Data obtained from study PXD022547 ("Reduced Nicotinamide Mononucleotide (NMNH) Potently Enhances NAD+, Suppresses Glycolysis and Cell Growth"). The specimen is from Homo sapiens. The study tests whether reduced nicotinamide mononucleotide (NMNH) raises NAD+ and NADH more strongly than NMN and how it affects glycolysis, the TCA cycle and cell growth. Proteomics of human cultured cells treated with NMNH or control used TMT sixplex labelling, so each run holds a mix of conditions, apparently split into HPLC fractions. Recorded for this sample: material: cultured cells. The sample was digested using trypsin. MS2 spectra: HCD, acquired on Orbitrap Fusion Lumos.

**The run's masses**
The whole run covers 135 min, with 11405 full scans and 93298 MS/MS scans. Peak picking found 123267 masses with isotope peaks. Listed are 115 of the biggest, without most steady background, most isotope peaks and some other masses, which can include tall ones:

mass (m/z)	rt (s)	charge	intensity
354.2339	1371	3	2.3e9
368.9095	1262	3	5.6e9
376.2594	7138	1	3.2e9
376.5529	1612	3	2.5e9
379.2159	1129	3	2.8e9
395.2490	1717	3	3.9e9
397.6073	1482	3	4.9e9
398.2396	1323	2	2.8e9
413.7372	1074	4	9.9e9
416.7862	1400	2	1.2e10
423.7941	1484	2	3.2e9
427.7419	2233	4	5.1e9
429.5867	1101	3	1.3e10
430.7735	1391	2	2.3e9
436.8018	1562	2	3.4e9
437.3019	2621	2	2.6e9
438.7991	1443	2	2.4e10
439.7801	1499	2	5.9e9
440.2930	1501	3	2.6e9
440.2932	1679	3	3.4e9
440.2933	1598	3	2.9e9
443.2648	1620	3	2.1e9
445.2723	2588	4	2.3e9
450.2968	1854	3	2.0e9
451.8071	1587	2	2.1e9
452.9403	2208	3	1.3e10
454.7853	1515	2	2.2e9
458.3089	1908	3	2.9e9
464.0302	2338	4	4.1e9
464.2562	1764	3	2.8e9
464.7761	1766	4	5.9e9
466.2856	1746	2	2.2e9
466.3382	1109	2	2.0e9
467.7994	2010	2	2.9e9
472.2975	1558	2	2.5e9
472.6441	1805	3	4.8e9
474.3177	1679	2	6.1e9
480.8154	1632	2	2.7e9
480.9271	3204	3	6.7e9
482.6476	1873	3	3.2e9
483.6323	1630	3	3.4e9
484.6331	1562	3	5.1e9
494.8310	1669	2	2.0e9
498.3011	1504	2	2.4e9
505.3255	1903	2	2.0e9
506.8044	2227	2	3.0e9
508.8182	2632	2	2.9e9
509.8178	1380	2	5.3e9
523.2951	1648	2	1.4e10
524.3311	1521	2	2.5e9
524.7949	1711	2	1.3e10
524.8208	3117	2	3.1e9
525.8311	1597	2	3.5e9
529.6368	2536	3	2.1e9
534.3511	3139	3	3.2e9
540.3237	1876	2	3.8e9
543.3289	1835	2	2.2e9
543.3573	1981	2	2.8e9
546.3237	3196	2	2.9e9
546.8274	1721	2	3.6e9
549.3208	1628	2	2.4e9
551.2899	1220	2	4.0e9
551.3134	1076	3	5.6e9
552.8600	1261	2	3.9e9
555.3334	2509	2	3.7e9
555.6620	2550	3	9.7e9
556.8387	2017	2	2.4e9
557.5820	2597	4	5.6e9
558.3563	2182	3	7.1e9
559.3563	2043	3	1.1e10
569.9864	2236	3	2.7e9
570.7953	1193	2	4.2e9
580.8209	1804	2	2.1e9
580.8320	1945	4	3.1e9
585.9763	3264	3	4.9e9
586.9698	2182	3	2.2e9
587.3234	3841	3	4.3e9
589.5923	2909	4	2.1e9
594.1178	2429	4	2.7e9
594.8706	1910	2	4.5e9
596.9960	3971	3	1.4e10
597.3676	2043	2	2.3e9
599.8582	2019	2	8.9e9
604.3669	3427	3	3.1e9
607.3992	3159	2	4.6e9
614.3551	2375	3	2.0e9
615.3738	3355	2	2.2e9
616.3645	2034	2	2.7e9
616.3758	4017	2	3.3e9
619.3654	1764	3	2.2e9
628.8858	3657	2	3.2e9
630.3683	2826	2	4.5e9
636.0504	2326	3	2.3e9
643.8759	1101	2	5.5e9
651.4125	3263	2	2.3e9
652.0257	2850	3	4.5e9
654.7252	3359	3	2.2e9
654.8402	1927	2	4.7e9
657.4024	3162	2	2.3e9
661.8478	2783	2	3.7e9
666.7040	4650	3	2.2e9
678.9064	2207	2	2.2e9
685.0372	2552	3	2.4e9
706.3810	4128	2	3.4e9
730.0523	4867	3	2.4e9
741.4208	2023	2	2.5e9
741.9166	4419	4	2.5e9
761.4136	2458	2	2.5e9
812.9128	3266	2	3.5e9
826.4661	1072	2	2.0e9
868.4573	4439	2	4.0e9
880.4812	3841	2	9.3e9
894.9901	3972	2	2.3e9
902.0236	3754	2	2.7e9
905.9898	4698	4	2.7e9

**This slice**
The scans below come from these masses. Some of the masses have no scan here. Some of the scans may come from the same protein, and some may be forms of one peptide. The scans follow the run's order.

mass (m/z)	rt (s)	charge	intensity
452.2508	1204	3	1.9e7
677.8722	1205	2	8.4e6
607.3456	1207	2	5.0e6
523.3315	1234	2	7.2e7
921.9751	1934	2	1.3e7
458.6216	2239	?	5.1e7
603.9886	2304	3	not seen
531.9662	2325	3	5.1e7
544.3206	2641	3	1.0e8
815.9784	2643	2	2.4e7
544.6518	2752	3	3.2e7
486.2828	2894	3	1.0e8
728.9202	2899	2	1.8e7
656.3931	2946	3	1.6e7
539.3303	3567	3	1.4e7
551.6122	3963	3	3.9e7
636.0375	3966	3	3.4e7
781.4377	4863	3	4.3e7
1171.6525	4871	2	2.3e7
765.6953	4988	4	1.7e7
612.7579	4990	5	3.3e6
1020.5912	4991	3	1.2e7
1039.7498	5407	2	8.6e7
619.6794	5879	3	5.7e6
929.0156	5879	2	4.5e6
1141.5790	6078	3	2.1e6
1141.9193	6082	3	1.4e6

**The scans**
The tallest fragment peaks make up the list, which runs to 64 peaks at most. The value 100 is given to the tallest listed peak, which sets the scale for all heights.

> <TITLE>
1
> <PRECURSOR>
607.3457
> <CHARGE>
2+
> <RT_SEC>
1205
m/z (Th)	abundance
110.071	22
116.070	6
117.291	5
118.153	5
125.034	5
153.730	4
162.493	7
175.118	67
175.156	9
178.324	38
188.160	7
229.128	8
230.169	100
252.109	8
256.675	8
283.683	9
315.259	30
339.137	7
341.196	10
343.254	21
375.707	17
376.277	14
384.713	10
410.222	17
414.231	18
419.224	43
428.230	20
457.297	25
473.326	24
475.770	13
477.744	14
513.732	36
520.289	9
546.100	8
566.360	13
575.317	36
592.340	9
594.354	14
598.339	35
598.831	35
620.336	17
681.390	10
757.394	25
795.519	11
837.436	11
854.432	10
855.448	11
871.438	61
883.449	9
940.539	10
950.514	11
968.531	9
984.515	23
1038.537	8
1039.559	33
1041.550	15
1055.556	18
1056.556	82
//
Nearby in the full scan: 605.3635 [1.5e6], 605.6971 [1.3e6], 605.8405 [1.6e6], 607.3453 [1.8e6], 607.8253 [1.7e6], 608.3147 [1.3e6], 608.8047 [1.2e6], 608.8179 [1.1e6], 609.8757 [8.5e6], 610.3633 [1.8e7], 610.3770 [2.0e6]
Marked peaks: y1 +R at 175.118, y6 at 620.336, y7 +H at 757.394, y8 +N at 871.438, b1 +(+229.16)-I at 343.254, b2 +N at 457.297, b3 +H at 594.354, b4 +S at 681.390, b4++ at 341.196, b5++ +S at 384.713, b6 +S at 855.448, b6++ at 428.230, b7 +L at 968.531, b8 +A at 1039.559, b8++ at 520.289, y2-NH3 at 229.128, b5-H2O++ at 375.707, b6-H2O at 837.436, b6-H2O++ at 419.224, b7-H2O at 950.514, b7-H2O++ at 475.770, a1 at 315.259, a3 at 566.360, a7 at 940.539, prec-H2O++ at 598.339, prec-NH3++ at 598.831, internal NH at 252.109, Imm-H at 110.071, cleaved tag at 230.169
Suggested sequence: (+229.16)-INHSSSLAR (very strong)
From: Protein furry homolog-like (FRYL, O94915)

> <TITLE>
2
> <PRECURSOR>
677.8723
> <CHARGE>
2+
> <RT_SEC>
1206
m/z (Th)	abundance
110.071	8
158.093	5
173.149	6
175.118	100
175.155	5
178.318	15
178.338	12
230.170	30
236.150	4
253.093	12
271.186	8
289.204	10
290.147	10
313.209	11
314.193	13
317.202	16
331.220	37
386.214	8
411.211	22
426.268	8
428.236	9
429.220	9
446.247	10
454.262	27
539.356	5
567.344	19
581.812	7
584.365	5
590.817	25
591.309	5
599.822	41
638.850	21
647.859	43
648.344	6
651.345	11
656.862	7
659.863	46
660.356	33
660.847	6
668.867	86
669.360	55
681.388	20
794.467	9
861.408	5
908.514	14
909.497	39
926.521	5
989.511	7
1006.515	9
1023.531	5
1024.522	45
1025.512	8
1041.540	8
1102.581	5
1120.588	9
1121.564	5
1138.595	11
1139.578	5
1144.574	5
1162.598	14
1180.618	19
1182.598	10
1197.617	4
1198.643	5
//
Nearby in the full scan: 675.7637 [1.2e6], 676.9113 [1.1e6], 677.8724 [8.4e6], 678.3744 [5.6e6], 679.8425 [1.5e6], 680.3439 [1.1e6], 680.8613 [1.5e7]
Marked peaks: y1 +R at 175.118, y2 +R at 331.220, y3 +D at 446.247, b1 +(+229.16)-S at 317.202, b2 +H at 454.262, b3 +L at 567.344, b4 +N at 681.388, b5 +L at 794.467, b6 +D at 909.497, b7 +D at 1024.522, b8 +R at 1180.618, b8++ at 590.817, y1-NH3 at 158.093, y2-H2O at 313.209, y2-NH3 at 314.193, y3-H2O at 428.236, y3-NH3 at 429.220, b7-H2O at 1006.515, b8-H2O++ at 581.812, a1 at 289.204, a2 at 426.268, a3 at 539.356, prec-H2O++ at 668.867, prec-NH3++ at 669.360, Imm-H at 110.071, cleaved tag at 230.170
Suggested sequence: (+229.16)-SHLNLDDRR (very strong)
From: Polynucleotide 5'-hydroxyl-kinase NOL9 (NOL9, Q5SY16)

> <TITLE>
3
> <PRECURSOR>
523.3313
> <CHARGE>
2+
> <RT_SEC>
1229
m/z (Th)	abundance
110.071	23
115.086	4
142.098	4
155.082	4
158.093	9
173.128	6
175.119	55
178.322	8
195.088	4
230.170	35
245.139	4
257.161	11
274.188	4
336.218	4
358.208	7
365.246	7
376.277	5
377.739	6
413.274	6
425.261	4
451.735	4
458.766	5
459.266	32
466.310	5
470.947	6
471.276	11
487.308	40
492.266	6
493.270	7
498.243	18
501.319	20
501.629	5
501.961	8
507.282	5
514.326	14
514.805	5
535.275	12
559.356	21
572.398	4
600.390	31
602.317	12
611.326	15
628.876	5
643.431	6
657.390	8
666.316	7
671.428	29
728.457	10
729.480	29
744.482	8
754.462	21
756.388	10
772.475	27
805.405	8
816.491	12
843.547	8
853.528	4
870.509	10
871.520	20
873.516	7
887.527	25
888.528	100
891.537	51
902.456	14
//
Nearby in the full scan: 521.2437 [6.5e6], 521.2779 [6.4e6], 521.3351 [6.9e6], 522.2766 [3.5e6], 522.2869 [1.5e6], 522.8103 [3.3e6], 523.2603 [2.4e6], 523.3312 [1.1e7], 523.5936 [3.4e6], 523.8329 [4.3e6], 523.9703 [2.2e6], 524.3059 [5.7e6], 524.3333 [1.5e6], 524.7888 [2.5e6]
Marked peaks: y1 +R at 175.119, y2 +V at 274.188, y5 +LAT at 559.356, b2 +K(+229.16)E at 487.308, b3 +L at 600.390, b4 +A at 671.428, b4++ at 336.218, b5 +T at 772.475, y1-NH3 at 158.093, y2-NH3 at 257.161, y3-NH3 at 358.208, b5-H2O at 754.462, b5-H2O++ at 377.739, b6-H2O at 853.528, a3 at 572.398, a4 at 643.431, a5 at 744.482, prec-H2O++ at 514.326, cleaved tag at 230.170
Suggested sequence: K(+229.16)ELATVR (very weak)
From: Large ribosomal subunit protein uL6 (RPL9, P32969), if the peptide is right

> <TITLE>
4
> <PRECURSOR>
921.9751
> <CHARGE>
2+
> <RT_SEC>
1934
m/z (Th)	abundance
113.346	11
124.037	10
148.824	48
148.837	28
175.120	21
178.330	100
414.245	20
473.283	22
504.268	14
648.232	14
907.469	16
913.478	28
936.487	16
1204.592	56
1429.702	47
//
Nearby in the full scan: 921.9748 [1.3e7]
Marked peaks: y1 +R at 175.120, y4 +AVQ at 473.283, y8 at 907.469, y11 +PAE at 1204.592, y13 +PQ at 1429.702, b4 at 414.245, b9 at 936.487, b10++ +A at 504.268
Suggested sequence: LGSRPQPAEAYAEAVQR (strong)
From: E3 ubiquitin-protein ligase HECTD3 (HECTD3, Q5T447)

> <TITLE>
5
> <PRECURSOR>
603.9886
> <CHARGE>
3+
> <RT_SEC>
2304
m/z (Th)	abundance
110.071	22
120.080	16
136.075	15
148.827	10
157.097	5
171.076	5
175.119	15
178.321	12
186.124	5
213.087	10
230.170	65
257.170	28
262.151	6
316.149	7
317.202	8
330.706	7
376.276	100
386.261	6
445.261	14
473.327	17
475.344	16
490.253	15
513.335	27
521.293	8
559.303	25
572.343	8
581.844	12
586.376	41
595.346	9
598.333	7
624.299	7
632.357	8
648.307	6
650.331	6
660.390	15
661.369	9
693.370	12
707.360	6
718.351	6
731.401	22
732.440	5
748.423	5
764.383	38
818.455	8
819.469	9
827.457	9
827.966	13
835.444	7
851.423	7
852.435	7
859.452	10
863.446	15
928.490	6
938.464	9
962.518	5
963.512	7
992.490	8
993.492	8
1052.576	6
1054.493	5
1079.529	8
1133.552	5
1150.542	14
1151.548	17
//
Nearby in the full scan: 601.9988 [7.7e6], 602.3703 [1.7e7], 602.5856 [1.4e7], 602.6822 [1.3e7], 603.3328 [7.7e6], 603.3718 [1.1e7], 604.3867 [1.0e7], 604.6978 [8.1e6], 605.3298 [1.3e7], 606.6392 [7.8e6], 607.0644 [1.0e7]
Marked peaks: y1 +K(+229.16) at 376.276, y2 +H at 513.335, y2++ at 257.170, y3++ +F at 330.706, b2 +(+229.16)-YQ at 521.293, b3 +E at 650.331, b4 +G at 707.360, b5 +G at 764.383, b6 +V at 863.446, b7 +E at 992.490, b8 +S at 1079.529, b9 +A at 1150.542, internal VES at 316.149, Imm-H at 110.071, Imm-F at 120.080, Imm-Y at 136.075, cleaved tag at 230.170, b7 M+1 at 993.492, b9 M+1 at 1151.548
Suggested sequence: (+229.16)-YQEGGVESAFHK(+229.16) (very strong)
From: Macrophage-capping protein (CAPG, P40121)

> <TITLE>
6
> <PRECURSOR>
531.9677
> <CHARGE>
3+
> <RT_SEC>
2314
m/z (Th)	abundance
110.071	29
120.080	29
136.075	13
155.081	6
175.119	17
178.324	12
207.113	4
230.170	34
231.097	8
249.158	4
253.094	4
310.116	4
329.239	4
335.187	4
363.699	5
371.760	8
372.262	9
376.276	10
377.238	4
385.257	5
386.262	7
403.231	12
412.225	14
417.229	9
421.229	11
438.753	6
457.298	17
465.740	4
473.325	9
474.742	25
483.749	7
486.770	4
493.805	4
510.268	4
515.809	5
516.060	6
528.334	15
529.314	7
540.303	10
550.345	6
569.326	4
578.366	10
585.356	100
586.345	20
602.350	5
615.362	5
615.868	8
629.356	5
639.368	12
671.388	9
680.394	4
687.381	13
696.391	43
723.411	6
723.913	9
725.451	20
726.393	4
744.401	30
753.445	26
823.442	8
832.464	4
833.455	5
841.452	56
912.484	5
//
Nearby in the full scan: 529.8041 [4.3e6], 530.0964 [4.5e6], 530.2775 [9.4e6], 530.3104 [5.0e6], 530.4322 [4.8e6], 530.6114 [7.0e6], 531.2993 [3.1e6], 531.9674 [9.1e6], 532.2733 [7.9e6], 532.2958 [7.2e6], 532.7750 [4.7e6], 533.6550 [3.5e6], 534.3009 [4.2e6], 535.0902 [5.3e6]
Marked peaks: y1 +R at 175.119, y3 +PL at 385.257, y5 +SG at 529.314, y7 +TG at 687.381, y8 +G at 744.401, y9 +P at 841.452, y9++ at 421.229, y10 +A at 912.484, b1 +(+229.16)-V at 329.239, b2 +G at 386.262, b3 +A at 457.298, b4 +A at 528.334, b5 +G at 585.356, b7 +PA at 753.445, y7-H2O++ at 335.187, y8-H2O at 726.393, y8-H2O++ at 363.699, y9-H2O at 823.442, y9-H2O++ at 412.225, a7 at 725.451, internal GP at 155.081, cleaved tag at 230.170
Suggested sequence: (+229.16)-VGAAGPAPGTGSGPLR (very strong)
From: E3 ubiquitin-protein ligase HECTD3 (HECTD3, Q5T447)

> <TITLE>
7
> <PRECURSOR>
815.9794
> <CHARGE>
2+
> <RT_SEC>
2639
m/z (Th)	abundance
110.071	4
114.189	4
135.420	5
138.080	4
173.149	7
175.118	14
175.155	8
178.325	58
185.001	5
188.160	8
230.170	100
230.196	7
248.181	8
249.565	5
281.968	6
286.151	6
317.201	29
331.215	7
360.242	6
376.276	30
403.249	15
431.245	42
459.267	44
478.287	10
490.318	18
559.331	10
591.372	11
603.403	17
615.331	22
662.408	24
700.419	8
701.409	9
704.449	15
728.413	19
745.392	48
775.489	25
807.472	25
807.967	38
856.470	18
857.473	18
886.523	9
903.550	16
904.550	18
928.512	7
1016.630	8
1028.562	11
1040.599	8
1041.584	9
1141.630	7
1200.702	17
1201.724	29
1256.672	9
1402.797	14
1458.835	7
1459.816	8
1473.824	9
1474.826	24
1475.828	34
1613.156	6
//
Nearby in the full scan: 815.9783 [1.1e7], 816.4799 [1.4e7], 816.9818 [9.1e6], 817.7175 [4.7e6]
Marked peaks: y1 +K(+229.16) at 376.276, y2 +N at 490.318, y3 +L at 603.403, y4 +T at 704.449, y5 +A at 775.489, y6 +Q at 903.550, y7 +I at 1016.630, y9 +PS at 1200.702, b1 +(+229.16)-S at 317.201, b2 +N at 431.245, b4 +PS at 615.331, b5 +I at 728.413, b6 +Q at 856.470, b8 +AT at 1028.562, b9 +L at 1141.630, y6-NH3 at 886.523, a2 at 403.249, a5 at 700.419, prec-NH3++ at 807.472, cleaved tag at 230.170, prec-NH3++ M+1 at 807.967, b6 M+1 at 857.473, y6 M+1 at 904.550
Suggested sequence: (+229.16)-SNPSIQATLNK(+229.16) (very strong)
From: CREB-regulated transcription coactivator 3 (CRTC3, Q6UUV7)

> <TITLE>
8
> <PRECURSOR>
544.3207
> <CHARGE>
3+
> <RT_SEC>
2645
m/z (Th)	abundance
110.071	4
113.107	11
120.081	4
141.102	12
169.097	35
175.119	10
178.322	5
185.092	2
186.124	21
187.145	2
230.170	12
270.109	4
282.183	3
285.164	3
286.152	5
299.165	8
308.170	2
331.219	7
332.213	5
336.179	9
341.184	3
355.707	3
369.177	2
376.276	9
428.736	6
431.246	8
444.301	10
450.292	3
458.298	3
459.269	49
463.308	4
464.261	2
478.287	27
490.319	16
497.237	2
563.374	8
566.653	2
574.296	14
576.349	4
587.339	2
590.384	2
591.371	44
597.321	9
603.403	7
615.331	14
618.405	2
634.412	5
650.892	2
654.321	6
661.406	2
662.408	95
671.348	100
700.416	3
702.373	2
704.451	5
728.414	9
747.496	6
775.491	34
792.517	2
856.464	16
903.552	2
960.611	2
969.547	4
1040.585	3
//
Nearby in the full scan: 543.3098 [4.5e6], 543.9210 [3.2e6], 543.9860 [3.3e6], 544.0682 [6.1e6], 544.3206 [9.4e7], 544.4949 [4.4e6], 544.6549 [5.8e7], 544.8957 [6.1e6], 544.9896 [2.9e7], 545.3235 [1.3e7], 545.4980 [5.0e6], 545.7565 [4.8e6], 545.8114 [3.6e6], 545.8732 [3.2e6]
The same neutral mass as scan 7, in a different charge state and at about the same time. Shared peaks include that scan's b4, b5, y1, y2, y3, y4, y5 and y6.
Marked peaks: y1 +K(+229.16) at 376.276, y2 +N at 490.319, y3 +L at 603.403, y4 +T at 704.451, y5 +A at 775.491, y6 +Q at 903.552, b2 +(+229.16)-SN at 431.246, b4 +PS at 615.331, b5 +I at 728.414, b4-H2O at 597.321, a4 at 587.339, a5 at 700.416, cleaved tag at 230.170
Suggested sequence: (+229.16)-SNPSIQATLNK(+229.16) (very strong)
From: CREB-regulated transcription coactivator 3 (CRTC3, Q6UUV7)

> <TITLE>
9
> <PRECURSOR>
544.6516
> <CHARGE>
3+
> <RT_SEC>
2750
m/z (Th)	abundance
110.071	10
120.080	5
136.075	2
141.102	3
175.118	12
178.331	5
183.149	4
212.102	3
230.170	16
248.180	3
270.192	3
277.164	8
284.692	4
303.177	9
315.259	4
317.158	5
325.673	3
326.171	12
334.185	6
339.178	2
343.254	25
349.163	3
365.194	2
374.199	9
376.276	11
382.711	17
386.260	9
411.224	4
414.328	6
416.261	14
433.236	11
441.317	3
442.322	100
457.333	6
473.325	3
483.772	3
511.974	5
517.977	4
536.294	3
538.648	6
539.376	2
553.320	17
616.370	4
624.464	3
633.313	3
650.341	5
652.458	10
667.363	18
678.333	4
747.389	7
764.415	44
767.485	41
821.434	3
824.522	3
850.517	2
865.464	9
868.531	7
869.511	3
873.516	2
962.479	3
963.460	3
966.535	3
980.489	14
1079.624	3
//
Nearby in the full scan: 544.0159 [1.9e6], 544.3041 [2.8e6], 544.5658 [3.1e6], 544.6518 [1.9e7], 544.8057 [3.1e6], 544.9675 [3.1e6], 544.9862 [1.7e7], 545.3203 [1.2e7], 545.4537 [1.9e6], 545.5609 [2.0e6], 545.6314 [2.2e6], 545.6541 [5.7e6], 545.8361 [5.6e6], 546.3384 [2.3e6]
Marked peaks: y1 +R at 175.118, y2 +Q at 303.177, y3 +L at 416.261, y4 +H at 553.320, y4++ at 277.164, y5 +N at 667.363, y5++ at 334.185, y6 +P at 764.415, y6++ at 382.711, y7 +T at 865.464, y7++ at 433.236, y8 +D at 980.489, y9+++ +I at 365.194, b1 +(+229.16)-L at 343.254, b2 +V at 442.322, b3 +P at 539.376, b4 +I at 652.458, b5 +D at 767.485, b6 +T at 868.531, b8 +PN at 1079.624, y4-NH3 at 536.294, y5-NH3 at 650.341, y5-NH3++ at 325.673, y6-NH3 at 747.389, y6-NH3++ at 374.199, y8-H2O at 962.479, y8-NH3 at 963.460, b6-H2O at 850.517, a1 at 315.259, a2 at 414.328, a4 at 624.464, prec-H2O+++ at 538.648, internal PN at 212.102, internal PID at 326.171, internal PNH at 349.163, Imm-H at 110.071, cleaved tag at 230.170
Suggested sequence: (+229.16)-LVPIDTPNHLQR (very strong)
From: E3 ubiquitin-protein ligase HECTD3 (HECTD3, Q5T447)

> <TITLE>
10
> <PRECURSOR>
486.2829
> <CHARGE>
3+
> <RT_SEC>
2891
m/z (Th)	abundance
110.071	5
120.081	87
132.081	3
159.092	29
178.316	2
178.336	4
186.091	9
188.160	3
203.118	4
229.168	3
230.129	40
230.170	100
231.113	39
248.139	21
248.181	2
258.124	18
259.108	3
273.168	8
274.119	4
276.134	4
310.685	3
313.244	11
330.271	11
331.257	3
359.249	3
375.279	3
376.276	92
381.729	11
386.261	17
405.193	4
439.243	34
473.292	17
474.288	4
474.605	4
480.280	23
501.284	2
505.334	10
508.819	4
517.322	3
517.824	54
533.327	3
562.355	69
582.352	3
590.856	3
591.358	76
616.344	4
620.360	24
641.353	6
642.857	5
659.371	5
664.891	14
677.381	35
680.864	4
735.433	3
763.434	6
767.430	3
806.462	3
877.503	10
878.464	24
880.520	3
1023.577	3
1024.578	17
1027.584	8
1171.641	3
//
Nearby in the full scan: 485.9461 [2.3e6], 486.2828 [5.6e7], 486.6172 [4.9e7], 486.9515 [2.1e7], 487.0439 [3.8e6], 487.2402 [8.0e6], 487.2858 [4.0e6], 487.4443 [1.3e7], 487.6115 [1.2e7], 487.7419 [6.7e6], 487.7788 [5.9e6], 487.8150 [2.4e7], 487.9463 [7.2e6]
Marked peaks: y1 +K(+229.16) at 376.276, y2 +W at 562.355, y3 +D at 677.381, y4++ +K(+229.16) at 517.824, y5++ +F at 591.358, y6++ +F at 664.891, b2 +QF at 276.134, y1-NH3 at 359.249, y2-NH3++ at 273.168, y3-H2O at 659.371, y4-H2O++ at 508.819, y5-H2O++ at 582.352, b2-H2O at 258.124, b2-NH3 at 259.108, b3-H2O at 405.193, b4-NH3 at 763.434, b4-H2O++ at 381.729, b5-NH3 at 878.464, b5-H2O++ at 439.243, a2 at 248.139, prec-H2O+++ at 480.280, internal K(+229.16)D at 473.292, internal FK(+229.16) at 505.334, internal FK(+229.16)D at 620.360, internal FFK(+229.16)D at 767.430, Imm-F at 120.081, Imm-W at 159.092, cleaved tag at 230.170
Suggested sequence: QFFK(+229.16)DWK(+229.16) (very strong)
From: Macrophage-capping protein (CAPG, P40121)

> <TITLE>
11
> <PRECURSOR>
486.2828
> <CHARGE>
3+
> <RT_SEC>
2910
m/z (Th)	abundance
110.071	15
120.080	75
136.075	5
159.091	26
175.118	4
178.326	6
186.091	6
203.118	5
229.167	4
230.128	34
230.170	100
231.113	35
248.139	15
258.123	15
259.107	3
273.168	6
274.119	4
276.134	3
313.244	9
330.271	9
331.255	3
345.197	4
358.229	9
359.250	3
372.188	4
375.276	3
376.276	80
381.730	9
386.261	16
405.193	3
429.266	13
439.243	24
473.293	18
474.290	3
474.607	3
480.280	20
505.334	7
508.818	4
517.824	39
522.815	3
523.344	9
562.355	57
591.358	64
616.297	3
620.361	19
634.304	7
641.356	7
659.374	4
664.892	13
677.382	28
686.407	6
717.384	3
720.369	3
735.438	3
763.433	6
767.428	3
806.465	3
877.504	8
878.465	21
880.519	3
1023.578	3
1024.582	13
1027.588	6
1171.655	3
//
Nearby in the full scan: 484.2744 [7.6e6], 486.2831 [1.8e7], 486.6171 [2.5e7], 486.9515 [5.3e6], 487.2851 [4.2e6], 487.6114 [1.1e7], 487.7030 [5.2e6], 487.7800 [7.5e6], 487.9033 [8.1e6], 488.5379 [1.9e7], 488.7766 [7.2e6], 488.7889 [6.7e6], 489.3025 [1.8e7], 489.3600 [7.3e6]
Same precursor as scan 10 and at about the same time. The peaks in common include that scan's b2, y1, y2, y3, y4++, y5++ and y6++.
Marked peaks: y1 +K(+229.16) at 376.276, y2 +W at 562.355, y3 +D at 677.382, y4++ +K(+229.16) at 517.824, y5++ +F at 591.358, y6++ +F at 664.892, b2 +QF at 276.134, y1-NH3 at 359.250, y2-NH3++ at 273.168, y3-H2O at 659.374, y4-H2O++ at 508.818, b2-H2O at 258.123, b2-NH3 at 259.107, b3-H2O at 405.193, b4-NH3 at 763.433, b4-H2O++ at 381.730, b5-NH3 at 878.465, b5-H2O++ at 439.243, a2 at 248.139, prec-H2O+++ at 480.280, internal K(+229.16)D at 473.293, internal FK(+229.16) at 505.334, internal FK(+229.16)D at 620.361, internal FFK(+229.16)D at 767.428, Imm-F at 120.080, Imm-W at 159.091, cleaved tag at 230.170
Suggested sequence: QFFK(+229.16)DWK(+229.16) (very strong)
From: Macrophage-capping protein (CAPG, P40121)

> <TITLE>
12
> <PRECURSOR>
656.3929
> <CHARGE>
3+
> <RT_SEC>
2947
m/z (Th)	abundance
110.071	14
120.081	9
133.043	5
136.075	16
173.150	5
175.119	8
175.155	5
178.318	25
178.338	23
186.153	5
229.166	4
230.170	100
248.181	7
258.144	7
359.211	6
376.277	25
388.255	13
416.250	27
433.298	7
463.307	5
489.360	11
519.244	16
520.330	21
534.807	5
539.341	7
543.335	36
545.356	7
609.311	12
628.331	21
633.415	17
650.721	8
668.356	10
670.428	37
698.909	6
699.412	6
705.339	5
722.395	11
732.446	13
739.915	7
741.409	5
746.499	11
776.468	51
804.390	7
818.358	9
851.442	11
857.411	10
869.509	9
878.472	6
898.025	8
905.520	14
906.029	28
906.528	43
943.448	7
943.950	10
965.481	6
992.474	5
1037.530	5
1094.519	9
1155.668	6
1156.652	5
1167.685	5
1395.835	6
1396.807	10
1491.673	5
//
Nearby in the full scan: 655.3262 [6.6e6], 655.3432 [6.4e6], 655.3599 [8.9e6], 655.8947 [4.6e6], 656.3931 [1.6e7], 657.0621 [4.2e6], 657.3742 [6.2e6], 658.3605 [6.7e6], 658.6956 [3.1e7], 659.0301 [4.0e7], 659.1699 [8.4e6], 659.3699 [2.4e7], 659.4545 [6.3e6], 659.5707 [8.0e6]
Marked peaks: y1 +K(+229.16) at 376.277, y2 +L at 489.360, y4 +NE at 732.446, y5++ +K(+229.16) at 545.356, y7++ +LH at 670.428, y9++ +PD at 776.468, b1 +(+229.16)-W at 416.250, b3 +PD at 628.331, b4 +L at 741.409, b5 +H at 878.472, b8++ +K(+229.16)NE at 739.915, a1 at 388.255, prec-NH3+++ at 650.721, Imm-H at 110.071, cleaved tag at 230.170
Suggested sequence: (+229.16)-WPDLHK(+229.16)NELK(+229.16) (very strong)
From: Mothers against decapentaplegic homolog 4 (SMAD4, Q13485)

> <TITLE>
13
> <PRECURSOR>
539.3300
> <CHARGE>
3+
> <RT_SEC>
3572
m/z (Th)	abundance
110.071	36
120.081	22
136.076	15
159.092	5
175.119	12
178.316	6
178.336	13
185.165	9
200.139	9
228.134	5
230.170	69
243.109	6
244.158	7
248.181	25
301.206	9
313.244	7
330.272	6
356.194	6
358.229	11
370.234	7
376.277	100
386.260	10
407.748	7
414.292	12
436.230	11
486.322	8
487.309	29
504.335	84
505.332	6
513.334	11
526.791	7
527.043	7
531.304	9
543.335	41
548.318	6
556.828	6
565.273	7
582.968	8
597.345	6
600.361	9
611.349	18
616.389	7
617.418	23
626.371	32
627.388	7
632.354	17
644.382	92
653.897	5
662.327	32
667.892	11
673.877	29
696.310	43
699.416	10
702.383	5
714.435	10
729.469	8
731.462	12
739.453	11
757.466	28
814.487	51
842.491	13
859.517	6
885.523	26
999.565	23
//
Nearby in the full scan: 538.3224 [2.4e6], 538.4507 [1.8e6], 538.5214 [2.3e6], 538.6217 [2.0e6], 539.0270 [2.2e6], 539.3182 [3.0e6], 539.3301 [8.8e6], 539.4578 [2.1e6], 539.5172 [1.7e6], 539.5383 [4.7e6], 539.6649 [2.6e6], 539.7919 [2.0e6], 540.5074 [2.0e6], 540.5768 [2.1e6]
Marked peaks: y1 +K(+229.16) at 376.277, y2 +Q at 504.335, y3 +L at 617.418, y4 +N at 731.462, y6 +GA at 859.517, b1 +(+229.16)-A at 301.206, b2 +L at 414.292, b3 +E at 543.335, b4 +T at 644.382, b5 +I at 757.466, b6 +G at 814.487, b7 +A at 885.523, b8 +N at 999.565, y2-H2O at 486.322, y2-NH3 at 487.309, y2-NH3++ at 244.158, y4-NH3 at 714.435, y6-NH3 at 842.491, b4-H2O at 626.371, b5-H2O at 739.453, a4 at 616.389, a5 at 729.469, internal NL-CO at 200.139, internal NL at 228.134, internal GAN at 243.109, internal NLQ at 356.194, cleaved tag at 230.170
Suggested sequence: (+229.16)-ALETIGANLQK(+229.16) (very strong)
From: Regulatory-associated protein of mTOR (RPTOR, Q8N122)

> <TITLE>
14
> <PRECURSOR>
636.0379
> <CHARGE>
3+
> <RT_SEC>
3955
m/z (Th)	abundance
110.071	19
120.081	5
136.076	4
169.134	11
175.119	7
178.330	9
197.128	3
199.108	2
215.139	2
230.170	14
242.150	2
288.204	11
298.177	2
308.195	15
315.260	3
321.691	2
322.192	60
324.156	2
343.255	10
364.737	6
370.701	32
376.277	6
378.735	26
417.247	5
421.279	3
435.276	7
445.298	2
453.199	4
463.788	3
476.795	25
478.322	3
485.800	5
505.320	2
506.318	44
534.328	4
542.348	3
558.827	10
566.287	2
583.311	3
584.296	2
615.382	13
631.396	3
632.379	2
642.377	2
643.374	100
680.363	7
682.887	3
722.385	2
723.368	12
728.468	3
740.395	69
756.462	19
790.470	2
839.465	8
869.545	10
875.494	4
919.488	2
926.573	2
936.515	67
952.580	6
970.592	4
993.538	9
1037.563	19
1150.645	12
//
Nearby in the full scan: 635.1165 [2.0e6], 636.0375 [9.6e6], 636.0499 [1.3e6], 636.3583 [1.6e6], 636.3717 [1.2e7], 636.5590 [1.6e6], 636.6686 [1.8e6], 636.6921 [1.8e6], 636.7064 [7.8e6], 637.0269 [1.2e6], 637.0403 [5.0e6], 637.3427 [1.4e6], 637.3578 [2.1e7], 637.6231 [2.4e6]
Marked peaks: y1 +R at 175.119, y2 +L at 288.204, y3 +E at 417.247, y6 +PPE at 740.395, y6++ at 370.701, y7 +V at 839.465, y8 +P at 936.515, y9 +T at 1037.563, y10 +L at 1150.645, b1 +(+229.16)-L at 343.255, b2 +Y at 506.318, b3 +H at 643.374, b3++ at 322.192, b4 +I at 756.462, b4++ at 378.735, b5 +L at 869.545, b5++ at 435.276, b6 +T at 970.592, b6++ at 485.800, b7++ +P at 534.328, y6-H2O at 722.385, y6-NH3 at 723.368, y8-NH3 at 919.488, b6-H2O at 952.580, b6-H2O++ at 476.795, a1 at 315.260, a2 at 478.322, a3 at 615.382, a4 at 728.468, internal PV-CO at 169.134, internal PV at 197.128, internal TP at 199.108, internal LT at 215.139, internal TPV at 298.177, internal PPE at 324.156, internal PPEE at 453.199, internal PPEEL at 566.287, Imm-H at 110.071, Imm-Y at 136.076, cleaved tag at 230.170
Suggested sequence: (+229.16)-LYHILTPVPPEELR (very strong)
From: Polynucleotide 5'-hydroxyl-kinase NOL9 (NOL9, Q5SY16)

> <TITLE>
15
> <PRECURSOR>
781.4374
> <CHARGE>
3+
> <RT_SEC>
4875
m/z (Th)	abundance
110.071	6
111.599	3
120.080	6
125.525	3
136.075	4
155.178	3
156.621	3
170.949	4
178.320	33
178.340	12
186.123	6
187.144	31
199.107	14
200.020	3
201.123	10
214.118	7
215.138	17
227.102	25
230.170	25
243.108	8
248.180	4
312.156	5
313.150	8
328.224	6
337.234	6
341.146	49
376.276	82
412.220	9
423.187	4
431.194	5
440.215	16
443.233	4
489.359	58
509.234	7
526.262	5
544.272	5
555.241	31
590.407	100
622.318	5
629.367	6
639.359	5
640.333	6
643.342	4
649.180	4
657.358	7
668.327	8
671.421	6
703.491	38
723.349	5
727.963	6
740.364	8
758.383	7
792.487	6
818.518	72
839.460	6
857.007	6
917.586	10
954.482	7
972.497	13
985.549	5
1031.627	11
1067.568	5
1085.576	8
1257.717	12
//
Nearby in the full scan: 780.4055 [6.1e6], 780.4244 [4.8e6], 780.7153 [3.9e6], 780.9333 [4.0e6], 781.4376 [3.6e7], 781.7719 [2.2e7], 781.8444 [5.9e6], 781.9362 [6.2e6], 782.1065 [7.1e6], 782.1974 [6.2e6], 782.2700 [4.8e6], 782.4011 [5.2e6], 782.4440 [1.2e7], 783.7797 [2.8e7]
Marked peaks: y1 +K(+229.16) at 376.276, y2 +L at 489.359, y3 +T at 590.407, y4 +I at 703.491, y5 +D at 818.518, y6 +V at 917.586, y7 +N at 1031.627, y9 +PE at 1257.717, y9++ at 629.367, b2 +TI at 215.138, b3 +L at 328.224, b6 +SNQ at 657.358, b9 +TVD at 972.497, b10 +I at 1085.576, b6-NH3 at 640.333, b8-H2O at 839.460, b9-H2O at 954.482, b10-H2O at 1067.568, a2 at 187.144, internal NV-CO at 186.123, internal PE-CO at 199.107, internal LS at 201.123, internal NV at 214.118, internal PE at 227.102, internal NQ at 243.108, internal PEN at 341.146, internal PENV at 440.215, internal PENVD at 555.241, internal PENVDI at 668.327, cleaved tag at 230.170
Suggested sequence: TILSNQTVDIPENVDITLK(+229.16) (very strong)
From: Large ribosomal subunit protein uL6 (RPL9, P32969)

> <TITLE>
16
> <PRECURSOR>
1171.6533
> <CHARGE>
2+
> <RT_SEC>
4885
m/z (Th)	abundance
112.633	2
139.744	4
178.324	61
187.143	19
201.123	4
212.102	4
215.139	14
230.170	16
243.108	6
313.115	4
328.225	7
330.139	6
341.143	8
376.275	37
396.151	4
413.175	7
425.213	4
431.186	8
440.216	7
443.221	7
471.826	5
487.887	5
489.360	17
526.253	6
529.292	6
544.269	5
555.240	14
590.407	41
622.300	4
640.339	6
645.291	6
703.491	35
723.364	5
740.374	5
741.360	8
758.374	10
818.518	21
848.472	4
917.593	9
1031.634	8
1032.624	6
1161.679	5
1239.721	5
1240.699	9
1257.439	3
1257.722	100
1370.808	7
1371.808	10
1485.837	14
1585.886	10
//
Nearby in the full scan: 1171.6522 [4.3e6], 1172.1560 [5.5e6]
Same neutral mass as scan 15, at another charge and at about the same time. Shared peaks include scan 15's y1, y2, y3, y4, y5, y6, y7 and y9.
Marked peaks: y1 +K(+229.16) at 376.275, y2 +L at 489.360, y3 +T at 590.407, y4 +I at 703.491, y5 +D at 818.518, y6 +V at 917.593, y7 +N at 1031.634, y9 +PE at 1257.722, y10 +I at 1370.808, y11 +D at 1485.837, b2 +TI at 215.139, b3 +L at 328.225, y9-H2O at 1239.721, y9-NH3 at 1240.699, a2 at 187.143, internal LS at 201.123, internal NQ at 243.108, internal SNQ at 330.139, internal PEN at 341.143, internal SNQT at 431.186, internal PENV at 440.216, internal LSNQ at 443.221, internal PENVD at 555.240, cleaved tag at 230.170, y10 M+1 at 1371.808
Suggested sequence: TILSNQTVDIPENVDITLK(+229.16) (very strong)
From: Large ribosomal subunit protein uL6 (RPL9, P32969)

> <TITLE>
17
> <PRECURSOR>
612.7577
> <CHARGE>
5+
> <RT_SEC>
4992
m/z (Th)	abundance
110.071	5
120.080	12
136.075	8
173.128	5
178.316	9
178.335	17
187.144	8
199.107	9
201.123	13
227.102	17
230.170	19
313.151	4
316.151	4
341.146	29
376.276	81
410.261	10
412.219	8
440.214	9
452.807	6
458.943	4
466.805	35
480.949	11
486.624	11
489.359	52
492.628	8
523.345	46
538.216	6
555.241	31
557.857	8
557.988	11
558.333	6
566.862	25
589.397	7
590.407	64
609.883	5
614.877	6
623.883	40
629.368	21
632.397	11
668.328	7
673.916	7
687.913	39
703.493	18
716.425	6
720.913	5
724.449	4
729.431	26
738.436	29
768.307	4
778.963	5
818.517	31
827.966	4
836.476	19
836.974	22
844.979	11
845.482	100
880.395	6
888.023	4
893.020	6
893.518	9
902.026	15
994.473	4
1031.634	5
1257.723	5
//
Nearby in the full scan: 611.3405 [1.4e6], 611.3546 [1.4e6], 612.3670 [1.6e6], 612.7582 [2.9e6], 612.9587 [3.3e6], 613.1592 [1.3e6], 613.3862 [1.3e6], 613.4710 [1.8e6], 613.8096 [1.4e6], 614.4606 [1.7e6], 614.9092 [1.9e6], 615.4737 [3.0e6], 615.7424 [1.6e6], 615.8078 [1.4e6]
Against scan 16, this peptide measures about 717.46 Da heavier. The peaks in common include scan 16's y1, y2, y3, y4, y5, y7 and y9.
Marked peaks: y1 +K(+229.16) at 376.276, y2 +L at 489.359, y3 +T at 590.407, y4 +I at 703.493, y5 +D at 818.517, y7 +NV at 1031.634, y9 +PE at 1257.723, y9++ at 629.368, b3++ +(+229.16)-MK(+229.16)T at 410.261, b4++ +I at 466.805, b5++ +L at 523.345, b6++ +S at 566.862, b7++ +N at 623.883, b8++ +Q at 687.913, b9++ +T at 738.436, b11++ +VD at 845.482, b12++ +I at 902.026, b6-H2O++ at 557.857, b7-H2O++ at 614.877, b9-H2O++ at 729.431, b10-H2O++ at 778.963, b11-H2O++ at 836.476, b11-NH3++ at 836.974, b12-H2O++ at 893.020, b12-NH3++ at 893.518, internal LS-CO at 173.128, internal PE-CO at 199.107, internal LS at 201.123, internal PE at 227.102, internal TVD at 316.151, internal PEN at 341.146, internal PENV at 440.214, internal PENVD at 555.241, internal PENVDI at 668.328, cleaved tag at 230.170
Suggested sequence: (+229.16)-MK(+229.16)TILSNQTVDIPENVDITLK(+229.16) (very strong)
From: Large ribosomal subunit protein uL6 (RPL9, P32969)

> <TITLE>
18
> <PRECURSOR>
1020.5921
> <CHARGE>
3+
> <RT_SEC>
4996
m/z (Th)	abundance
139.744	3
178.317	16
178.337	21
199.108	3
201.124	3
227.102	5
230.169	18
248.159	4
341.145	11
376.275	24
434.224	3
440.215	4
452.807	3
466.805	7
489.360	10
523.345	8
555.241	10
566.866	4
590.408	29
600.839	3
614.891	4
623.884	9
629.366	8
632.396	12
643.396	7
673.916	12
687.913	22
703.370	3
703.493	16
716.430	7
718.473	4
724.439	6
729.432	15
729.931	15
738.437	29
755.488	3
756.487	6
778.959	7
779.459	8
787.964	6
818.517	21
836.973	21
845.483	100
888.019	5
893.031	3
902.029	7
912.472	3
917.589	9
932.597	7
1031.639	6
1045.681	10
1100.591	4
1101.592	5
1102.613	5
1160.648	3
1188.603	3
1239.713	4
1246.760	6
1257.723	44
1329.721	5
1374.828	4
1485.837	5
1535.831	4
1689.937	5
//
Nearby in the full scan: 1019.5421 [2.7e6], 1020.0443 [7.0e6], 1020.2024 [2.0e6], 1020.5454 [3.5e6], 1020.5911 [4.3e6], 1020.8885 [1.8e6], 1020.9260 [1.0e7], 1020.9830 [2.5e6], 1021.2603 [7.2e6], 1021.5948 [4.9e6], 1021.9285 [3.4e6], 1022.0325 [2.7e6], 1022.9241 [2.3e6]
Same neutral mass as scan 17, at another charge and at about the same time. The peaks in common include scan 17's y1, y2, y3, y4, y5, y7, y9 and y9++.
Marked peaks: y1 +K(+229.16) at 376.275, y2 +L at 489.360, y3 +T at 590.408, y4 +I at 703.493, y5 +D at 818.517, y6 +V at 917.589, y7 +N at 1031.639, y9 +PE at 1257.723, y9++ at 629.366, y11 +DI at 1485.837, b2 +(+229.16)-MK(+229.16) at 718.473, b4 +TI at 932.597, b4++ at 466.805, b5 +L at 1045.681, b5++ at 523.345, b6++ +S at 566.866, b7 +N at 1246.760, b7++ at 623.884, b8 +Q at 1374.828, b8++ at 687.913, b9++ +T at 738.437, b10++ +V at 787.964, b11 +D at 1689.937, b11++ at 845.483, b12++ +I at 902.029, y9-H2O at 1239.713, b9-H2O++ at 729.432, b9-NH3++ at 729.931, b10-H2O++ at 778.959, b10-NH3++ at 779.459, b11-NH3++ at 836.973, b12-H2O++ at 893.031, internal PE-CO at 199.108, internal LS at 201.124, internal PE at 227.102, internal PEN at 341.145, internal PENV at 440.215, internal PENVD at 555.241, cleaved tag at 230.169
Suggested sequence: (+229.16)-MK(+229.16)TILSNQTVDIPENVDITLK(+229.16) (very strong)
From: Large ribosomal subunit protein uL6 (RPL9, P32969)

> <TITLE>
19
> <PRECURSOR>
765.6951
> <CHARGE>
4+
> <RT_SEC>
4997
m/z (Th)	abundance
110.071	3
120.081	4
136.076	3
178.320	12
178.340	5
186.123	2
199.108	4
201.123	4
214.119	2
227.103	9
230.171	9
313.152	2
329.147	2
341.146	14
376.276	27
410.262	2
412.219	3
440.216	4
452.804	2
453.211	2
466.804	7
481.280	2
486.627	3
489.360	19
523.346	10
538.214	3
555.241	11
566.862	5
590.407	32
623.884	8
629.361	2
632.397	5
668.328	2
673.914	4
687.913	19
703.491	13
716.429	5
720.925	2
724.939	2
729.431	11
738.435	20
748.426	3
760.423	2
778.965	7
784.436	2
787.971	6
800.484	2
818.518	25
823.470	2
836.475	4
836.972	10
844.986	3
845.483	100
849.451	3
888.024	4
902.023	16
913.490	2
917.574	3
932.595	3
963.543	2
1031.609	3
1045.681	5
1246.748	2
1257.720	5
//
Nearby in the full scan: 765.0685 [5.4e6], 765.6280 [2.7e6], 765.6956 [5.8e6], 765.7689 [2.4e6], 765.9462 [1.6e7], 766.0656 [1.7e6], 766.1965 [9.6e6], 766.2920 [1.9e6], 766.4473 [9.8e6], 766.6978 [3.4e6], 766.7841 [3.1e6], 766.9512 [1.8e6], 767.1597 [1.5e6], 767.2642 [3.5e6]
The same neutral mass as scan 17, at another charge and at about the same time. Shared peaks include that scan's b12++, y1, y2, y3, y4, y5, y9 and y9++.
Marked peaks: y1 +K(+229.16) at 376.276, y2 +L at 489.360, y3 +T at 590.407, y4 +I at 703.491, y5 +D at 818.518, y9 at 1257.720, y9++ at 629.361, b3++ +(+229.16)-MK(+229.16)T at 410.262, b4 +I at 932.595, b4++ at 466.804, b5 +L at 1045.681, b5++ at 523.346, b6++ +S at 566.862, b7 +N at 1246.748, b7++ at 623.884, b8++ +Q at 687.913, b9++ +T at 738.435, b10++ +V at 787.971, b11++ +D at 845.483, b12++ +I at 902.023, y12-NH3++ at 784.436, b9-H2O++ at 729.431, b10-H2O++ at 778.965, b11-H2O++ at 836.475, b11-NH3++ at 836.972, internal NV-CO at 186.123, internal PE-CO at 199.108, internal LS at 201.123, internal NV at 214.119, internal PE at 227.103, internal NVD at 329.147, internal PEN at 341.146, internal PENV at 440.216, internal PENVD at 555.241, internal PENVDI at 668.328, cleaved tag at 230.171
Suggested sequence: (+229.16)-MK(+229.16)TILSNQTVDIPENVDITLK(+229.16) (very strong)
From: Large ribosomal subunit protein uL6 (RPL9, P32969)

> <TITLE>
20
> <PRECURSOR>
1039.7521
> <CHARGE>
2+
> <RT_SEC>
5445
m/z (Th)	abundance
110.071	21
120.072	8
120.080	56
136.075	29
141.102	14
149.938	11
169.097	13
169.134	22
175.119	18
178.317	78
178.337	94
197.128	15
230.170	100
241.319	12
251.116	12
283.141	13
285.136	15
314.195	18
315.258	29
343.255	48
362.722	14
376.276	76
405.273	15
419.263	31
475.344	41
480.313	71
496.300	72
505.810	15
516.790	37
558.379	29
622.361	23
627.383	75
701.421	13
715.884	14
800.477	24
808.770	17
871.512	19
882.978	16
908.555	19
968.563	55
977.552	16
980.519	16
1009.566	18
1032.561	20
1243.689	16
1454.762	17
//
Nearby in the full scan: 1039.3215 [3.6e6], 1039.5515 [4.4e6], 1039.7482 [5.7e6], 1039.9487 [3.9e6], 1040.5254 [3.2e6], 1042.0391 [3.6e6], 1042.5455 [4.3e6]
Marked peaks: no ion series assigned
Suggested sequence: none found

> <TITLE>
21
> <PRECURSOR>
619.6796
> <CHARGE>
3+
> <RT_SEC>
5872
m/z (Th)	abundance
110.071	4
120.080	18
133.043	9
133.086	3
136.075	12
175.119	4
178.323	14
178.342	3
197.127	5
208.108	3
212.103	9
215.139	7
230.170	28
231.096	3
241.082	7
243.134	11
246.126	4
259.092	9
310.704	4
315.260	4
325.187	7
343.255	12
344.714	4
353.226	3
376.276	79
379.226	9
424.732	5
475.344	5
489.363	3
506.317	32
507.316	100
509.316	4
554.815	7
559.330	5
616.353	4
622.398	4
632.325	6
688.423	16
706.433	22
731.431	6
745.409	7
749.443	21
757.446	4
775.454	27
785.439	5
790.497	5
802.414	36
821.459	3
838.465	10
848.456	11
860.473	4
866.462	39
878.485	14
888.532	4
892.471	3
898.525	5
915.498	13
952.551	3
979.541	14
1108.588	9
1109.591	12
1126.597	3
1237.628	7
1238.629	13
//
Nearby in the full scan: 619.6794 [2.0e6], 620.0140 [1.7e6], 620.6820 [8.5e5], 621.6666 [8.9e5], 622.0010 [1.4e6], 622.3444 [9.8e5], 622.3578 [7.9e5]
Marked peaks: y1 +K(+229.16) at 376.276, y2 +M at 507.316, y3++ +L at 310.704, y4 +E at 749.443, y5 +E at 878.485, y8 +SC(+57.02)L at 1238.629, b1 +(+229.16)-I at 343.255, b2 +Y at 506.317, b4 +LS at 706.433, b5 +C(+57.02) at 866.462, b6 +L at 979.541, b7 +E at 1108.588, b8 +E at 1237.628, y4-H2O at 731.431, y5-H2O at 860.473, b4-H2O at 688.423, b5-H2O at 848.456, a1 at 315.260, a5 at 838.465, internal LE-CO at 215.139, internal EE-CO at 231.096, internal EE-H2O at 241.082, internal LE at 243.134, internal EE at 259.092, Imm-C(cam) at 133.043, Imm-Y at 136.075, cleaved tag at 230.170, b7 M+1 at 1109.591
Suggested sequence: (+229.16)-IYLSC(+57.02)LEELMK(+229.16) (very strong)
From: Pachytene checkpoint protein 2 homolog (TRIP13, Q15645)

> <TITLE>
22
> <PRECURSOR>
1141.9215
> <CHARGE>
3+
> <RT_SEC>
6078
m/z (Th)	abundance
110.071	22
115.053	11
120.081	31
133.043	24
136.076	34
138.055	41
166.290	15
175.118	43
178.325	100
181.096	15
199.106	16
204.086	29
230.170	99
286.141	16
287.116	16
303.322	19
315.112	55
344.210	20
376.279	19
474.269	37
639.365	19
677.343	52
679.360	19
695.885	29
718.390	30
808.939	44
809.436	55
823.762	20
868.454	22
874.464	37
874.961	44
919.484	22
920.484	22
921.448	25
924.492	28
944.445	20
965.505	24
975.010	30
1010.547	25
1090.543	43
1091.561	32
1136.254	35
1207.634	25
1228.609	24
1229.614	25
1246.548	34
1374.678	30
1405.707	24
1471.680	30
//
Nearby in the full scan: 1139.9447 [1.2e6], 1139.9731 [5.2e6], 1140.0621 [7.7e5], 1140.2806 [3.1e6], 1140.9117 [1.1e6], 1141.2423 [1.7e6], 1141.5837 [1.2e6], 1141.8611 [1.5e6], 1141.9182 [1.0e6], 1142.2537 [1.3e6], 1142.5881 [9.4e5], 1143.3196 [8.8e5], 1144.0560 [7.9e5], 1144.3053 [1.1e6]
Marked peaks: y1 +R at 175.118, y4 +PTT at 474.269, y6 +ML at 718.390, y10 at 1090.543, b1 +(+229.16)-N at 344.210, b4 +FAD at 677.343, b6 +LE at 919.484, b8++ +K(+229.16)N at 695.885, b10++ +PE at 808.939, b11++ +M at 874.464, b13-H2O++ at 965.505, Imm-F at 120.081, cleaved tag at 230.170, b10++ M+1 at 809.436, b11++ M+1 at 874.961, b6 M+1 at 920.484
Suggested sequence: (+229.16)-NFADLEK(+229.16)NPEMVTAWQGLSDMLPTTR at M+1 (strong)
From: Regulatory-associated protein of mTOR (RPTOR, Q8N122)

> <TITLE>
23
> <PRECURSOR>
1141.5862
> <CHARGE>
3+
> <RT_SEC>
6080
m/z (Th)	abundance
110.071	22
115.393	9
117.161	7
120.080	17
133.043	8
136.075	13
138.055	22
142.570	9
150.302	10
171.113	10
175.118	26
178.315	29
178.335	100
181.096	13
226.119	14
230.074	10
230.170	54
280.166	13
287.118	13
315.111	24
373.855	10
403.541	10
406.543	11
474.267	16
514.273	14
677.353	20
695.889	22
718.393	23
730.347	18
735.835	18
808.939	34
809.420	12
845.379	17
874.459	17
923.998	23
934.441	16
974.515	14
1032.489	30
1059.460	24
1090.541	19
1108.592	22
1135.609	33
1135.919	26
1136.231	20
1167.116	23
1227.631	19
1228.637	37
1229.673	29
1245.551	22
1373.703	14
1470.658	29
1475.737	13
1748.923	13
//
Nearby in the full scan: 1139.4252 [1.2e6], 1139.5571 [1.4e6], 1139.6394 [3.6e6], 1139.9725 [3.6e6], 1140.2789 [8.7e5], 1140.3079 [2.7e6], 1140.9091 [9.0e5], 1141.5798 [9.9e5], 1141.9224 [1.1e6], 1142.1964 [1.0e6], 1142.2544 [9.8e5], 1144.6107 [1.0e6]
Marked peaks: y1 +R at 175.118, y4 +PTT at 474.267, y6 +ML at 718.393, y10 at 1090.541, y13 +AWQ at 1475.737, y22++ at 1373.703, b4 at 677.353, b8++ at 695.889, b10++ +PE at 808.939, b11++ +M at 874.459, b12++ +V at 923.998, b13++ +T at 974.515, b16++ +AWQ at 1167.116, prec-NH3+++ at 1135.919, Imm-F at 120.080, cleaved tag at 230.170
Suggested sequence: (+229.16)-NFADLEK(+229.16)NPEMVTAWQGLSDMLPTTR (strong)
From: Regulatory-associated protein of mTOR (RPTOR, Q8N122)

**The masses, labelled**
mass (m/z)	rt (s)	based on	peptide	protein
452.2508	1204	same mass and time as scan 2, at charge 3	(+229.16)-SHLNLDDRR	NOL9
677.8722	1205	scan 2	(+229.16)-SHLNLDDRR	NOL9
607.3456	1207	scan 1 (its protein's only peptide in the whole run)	(+229.16)-INHSSSLAR	FRYL (rests on one peptide)
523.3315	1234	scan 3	K(+229.16)ELATVR (only a guess)	RPL9, if the peptide is right
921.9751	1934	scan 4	LGSRPQPAEAYAEAVQR	HECTD3
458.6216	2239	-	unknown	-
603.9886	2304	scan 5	(+229.16)-YQEGGVESAFHK(+229.16)	CAPG
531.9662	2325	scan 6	(+229.16)-VGAAGPAPGTGSGPLR	HECTD3
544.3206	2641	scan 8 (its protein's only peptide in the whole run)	(+229.16)-SNPSIQATLNK(+229.16)	CRTC3 (rests on one peptide)
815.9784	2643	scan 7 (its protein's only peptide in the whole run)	(+229.16)-SNPSIQATLNK(+229.16)	CRTC3 (rests on one peptide)
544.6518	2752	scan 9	(+229.16)-LVPIDTPNHLQR	HECTD3
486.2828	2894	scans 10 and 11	QFFK(+229.16)DWK(+229.16)	CAPG
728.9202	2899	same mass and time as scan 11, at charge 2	QFFK(+229.16)DWK(+229.16)	CAPG
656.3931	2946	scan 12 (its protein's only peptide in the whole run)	(+229.16)-WPDLHK(+229.16)NELK(+229.16)	SMAD4 (rests on one peptide)
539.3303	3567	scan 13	(+229.16)-ALETIGANLQK(+229.16)	RPTOR
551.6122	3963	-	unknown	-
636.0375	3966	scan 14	(+229.16)-LYHILTPVPPEELR	NOL9
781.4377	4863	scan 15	TILSNQTVDIPENVDITLK(+229.16)	RPL9
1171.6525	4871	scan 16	TILSNQTVDIPENVDITLK(+229.16)	RPL9
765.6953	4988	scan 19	(+229.16)-MK(+229.16)TILSNQTVDIPENVDITLK(+229.16)	RPL9
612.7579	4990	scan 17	(+229.16)-MK(+229.16)TILSNQTVDIPENVDITLK(+229.16)	RPL9
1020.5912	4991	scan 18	(+229.16)-MK(+229.16)TILSNQTVDIPENVDITLK(+229.16)	RPL9
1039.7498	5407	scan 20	unknown	-
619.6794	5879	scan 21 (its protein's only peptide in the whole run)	(+229.16)-IYLSC(+57.02)LEELMK(+229.16)	TRIP13 (rests on one peptide)
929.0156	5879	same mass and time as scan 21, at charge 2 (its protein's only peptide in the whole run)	(+229.16)-IYLSC(+57.02)LEELMK(+229.16)	TRIP13 (rests on one peptide)
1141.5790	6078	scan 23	(+229.16)-NFADLEK(+229.16)NPEMVTAWQGLSDMLPTTR	RPTOR
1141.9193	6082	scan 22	(+229.16)-NFADLEK(+229.16)NPEMVTAWQGLSDMLPTTR at M+1	RPTOR

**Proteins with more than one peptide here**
- Scans 2 and 14: 2 peptides of Polynucleotide 5'-hydroxyl-kinase NOL9 (NOL9, Q5SY16). These scans cover residues 201-209 and 620-633 of its 702 residues.
- Scans 4, 6 and 9: 3 peptides of E3 ubiquitin-protein ligase HECTD3 (HECTD3, Q5T447). These scans cover residues 75-90, 152-163 and 190-206 of its 861 residues.
- Scans 5, 10 and 11: 2 peptides of Macrophage-capping protein (CAPG, P40121). These scans cover residues 116-127 and 342-348 of its 348 residues.
- Scans 13, 22 and 23: 2 peptides of Regulatory-associated protein of mTOR (RPTOR, Q8N122). These scans cover residues 98-108 and 1098-1123 of its 1335 residues.
- Scans 15, 16, 17, 18 and 19: 2 peptides of Large ribosomal subunit protein uL6 (RPL9, P32969). These scans cover residues 1-21 of its 192 residues. Scan 3 may belong here too.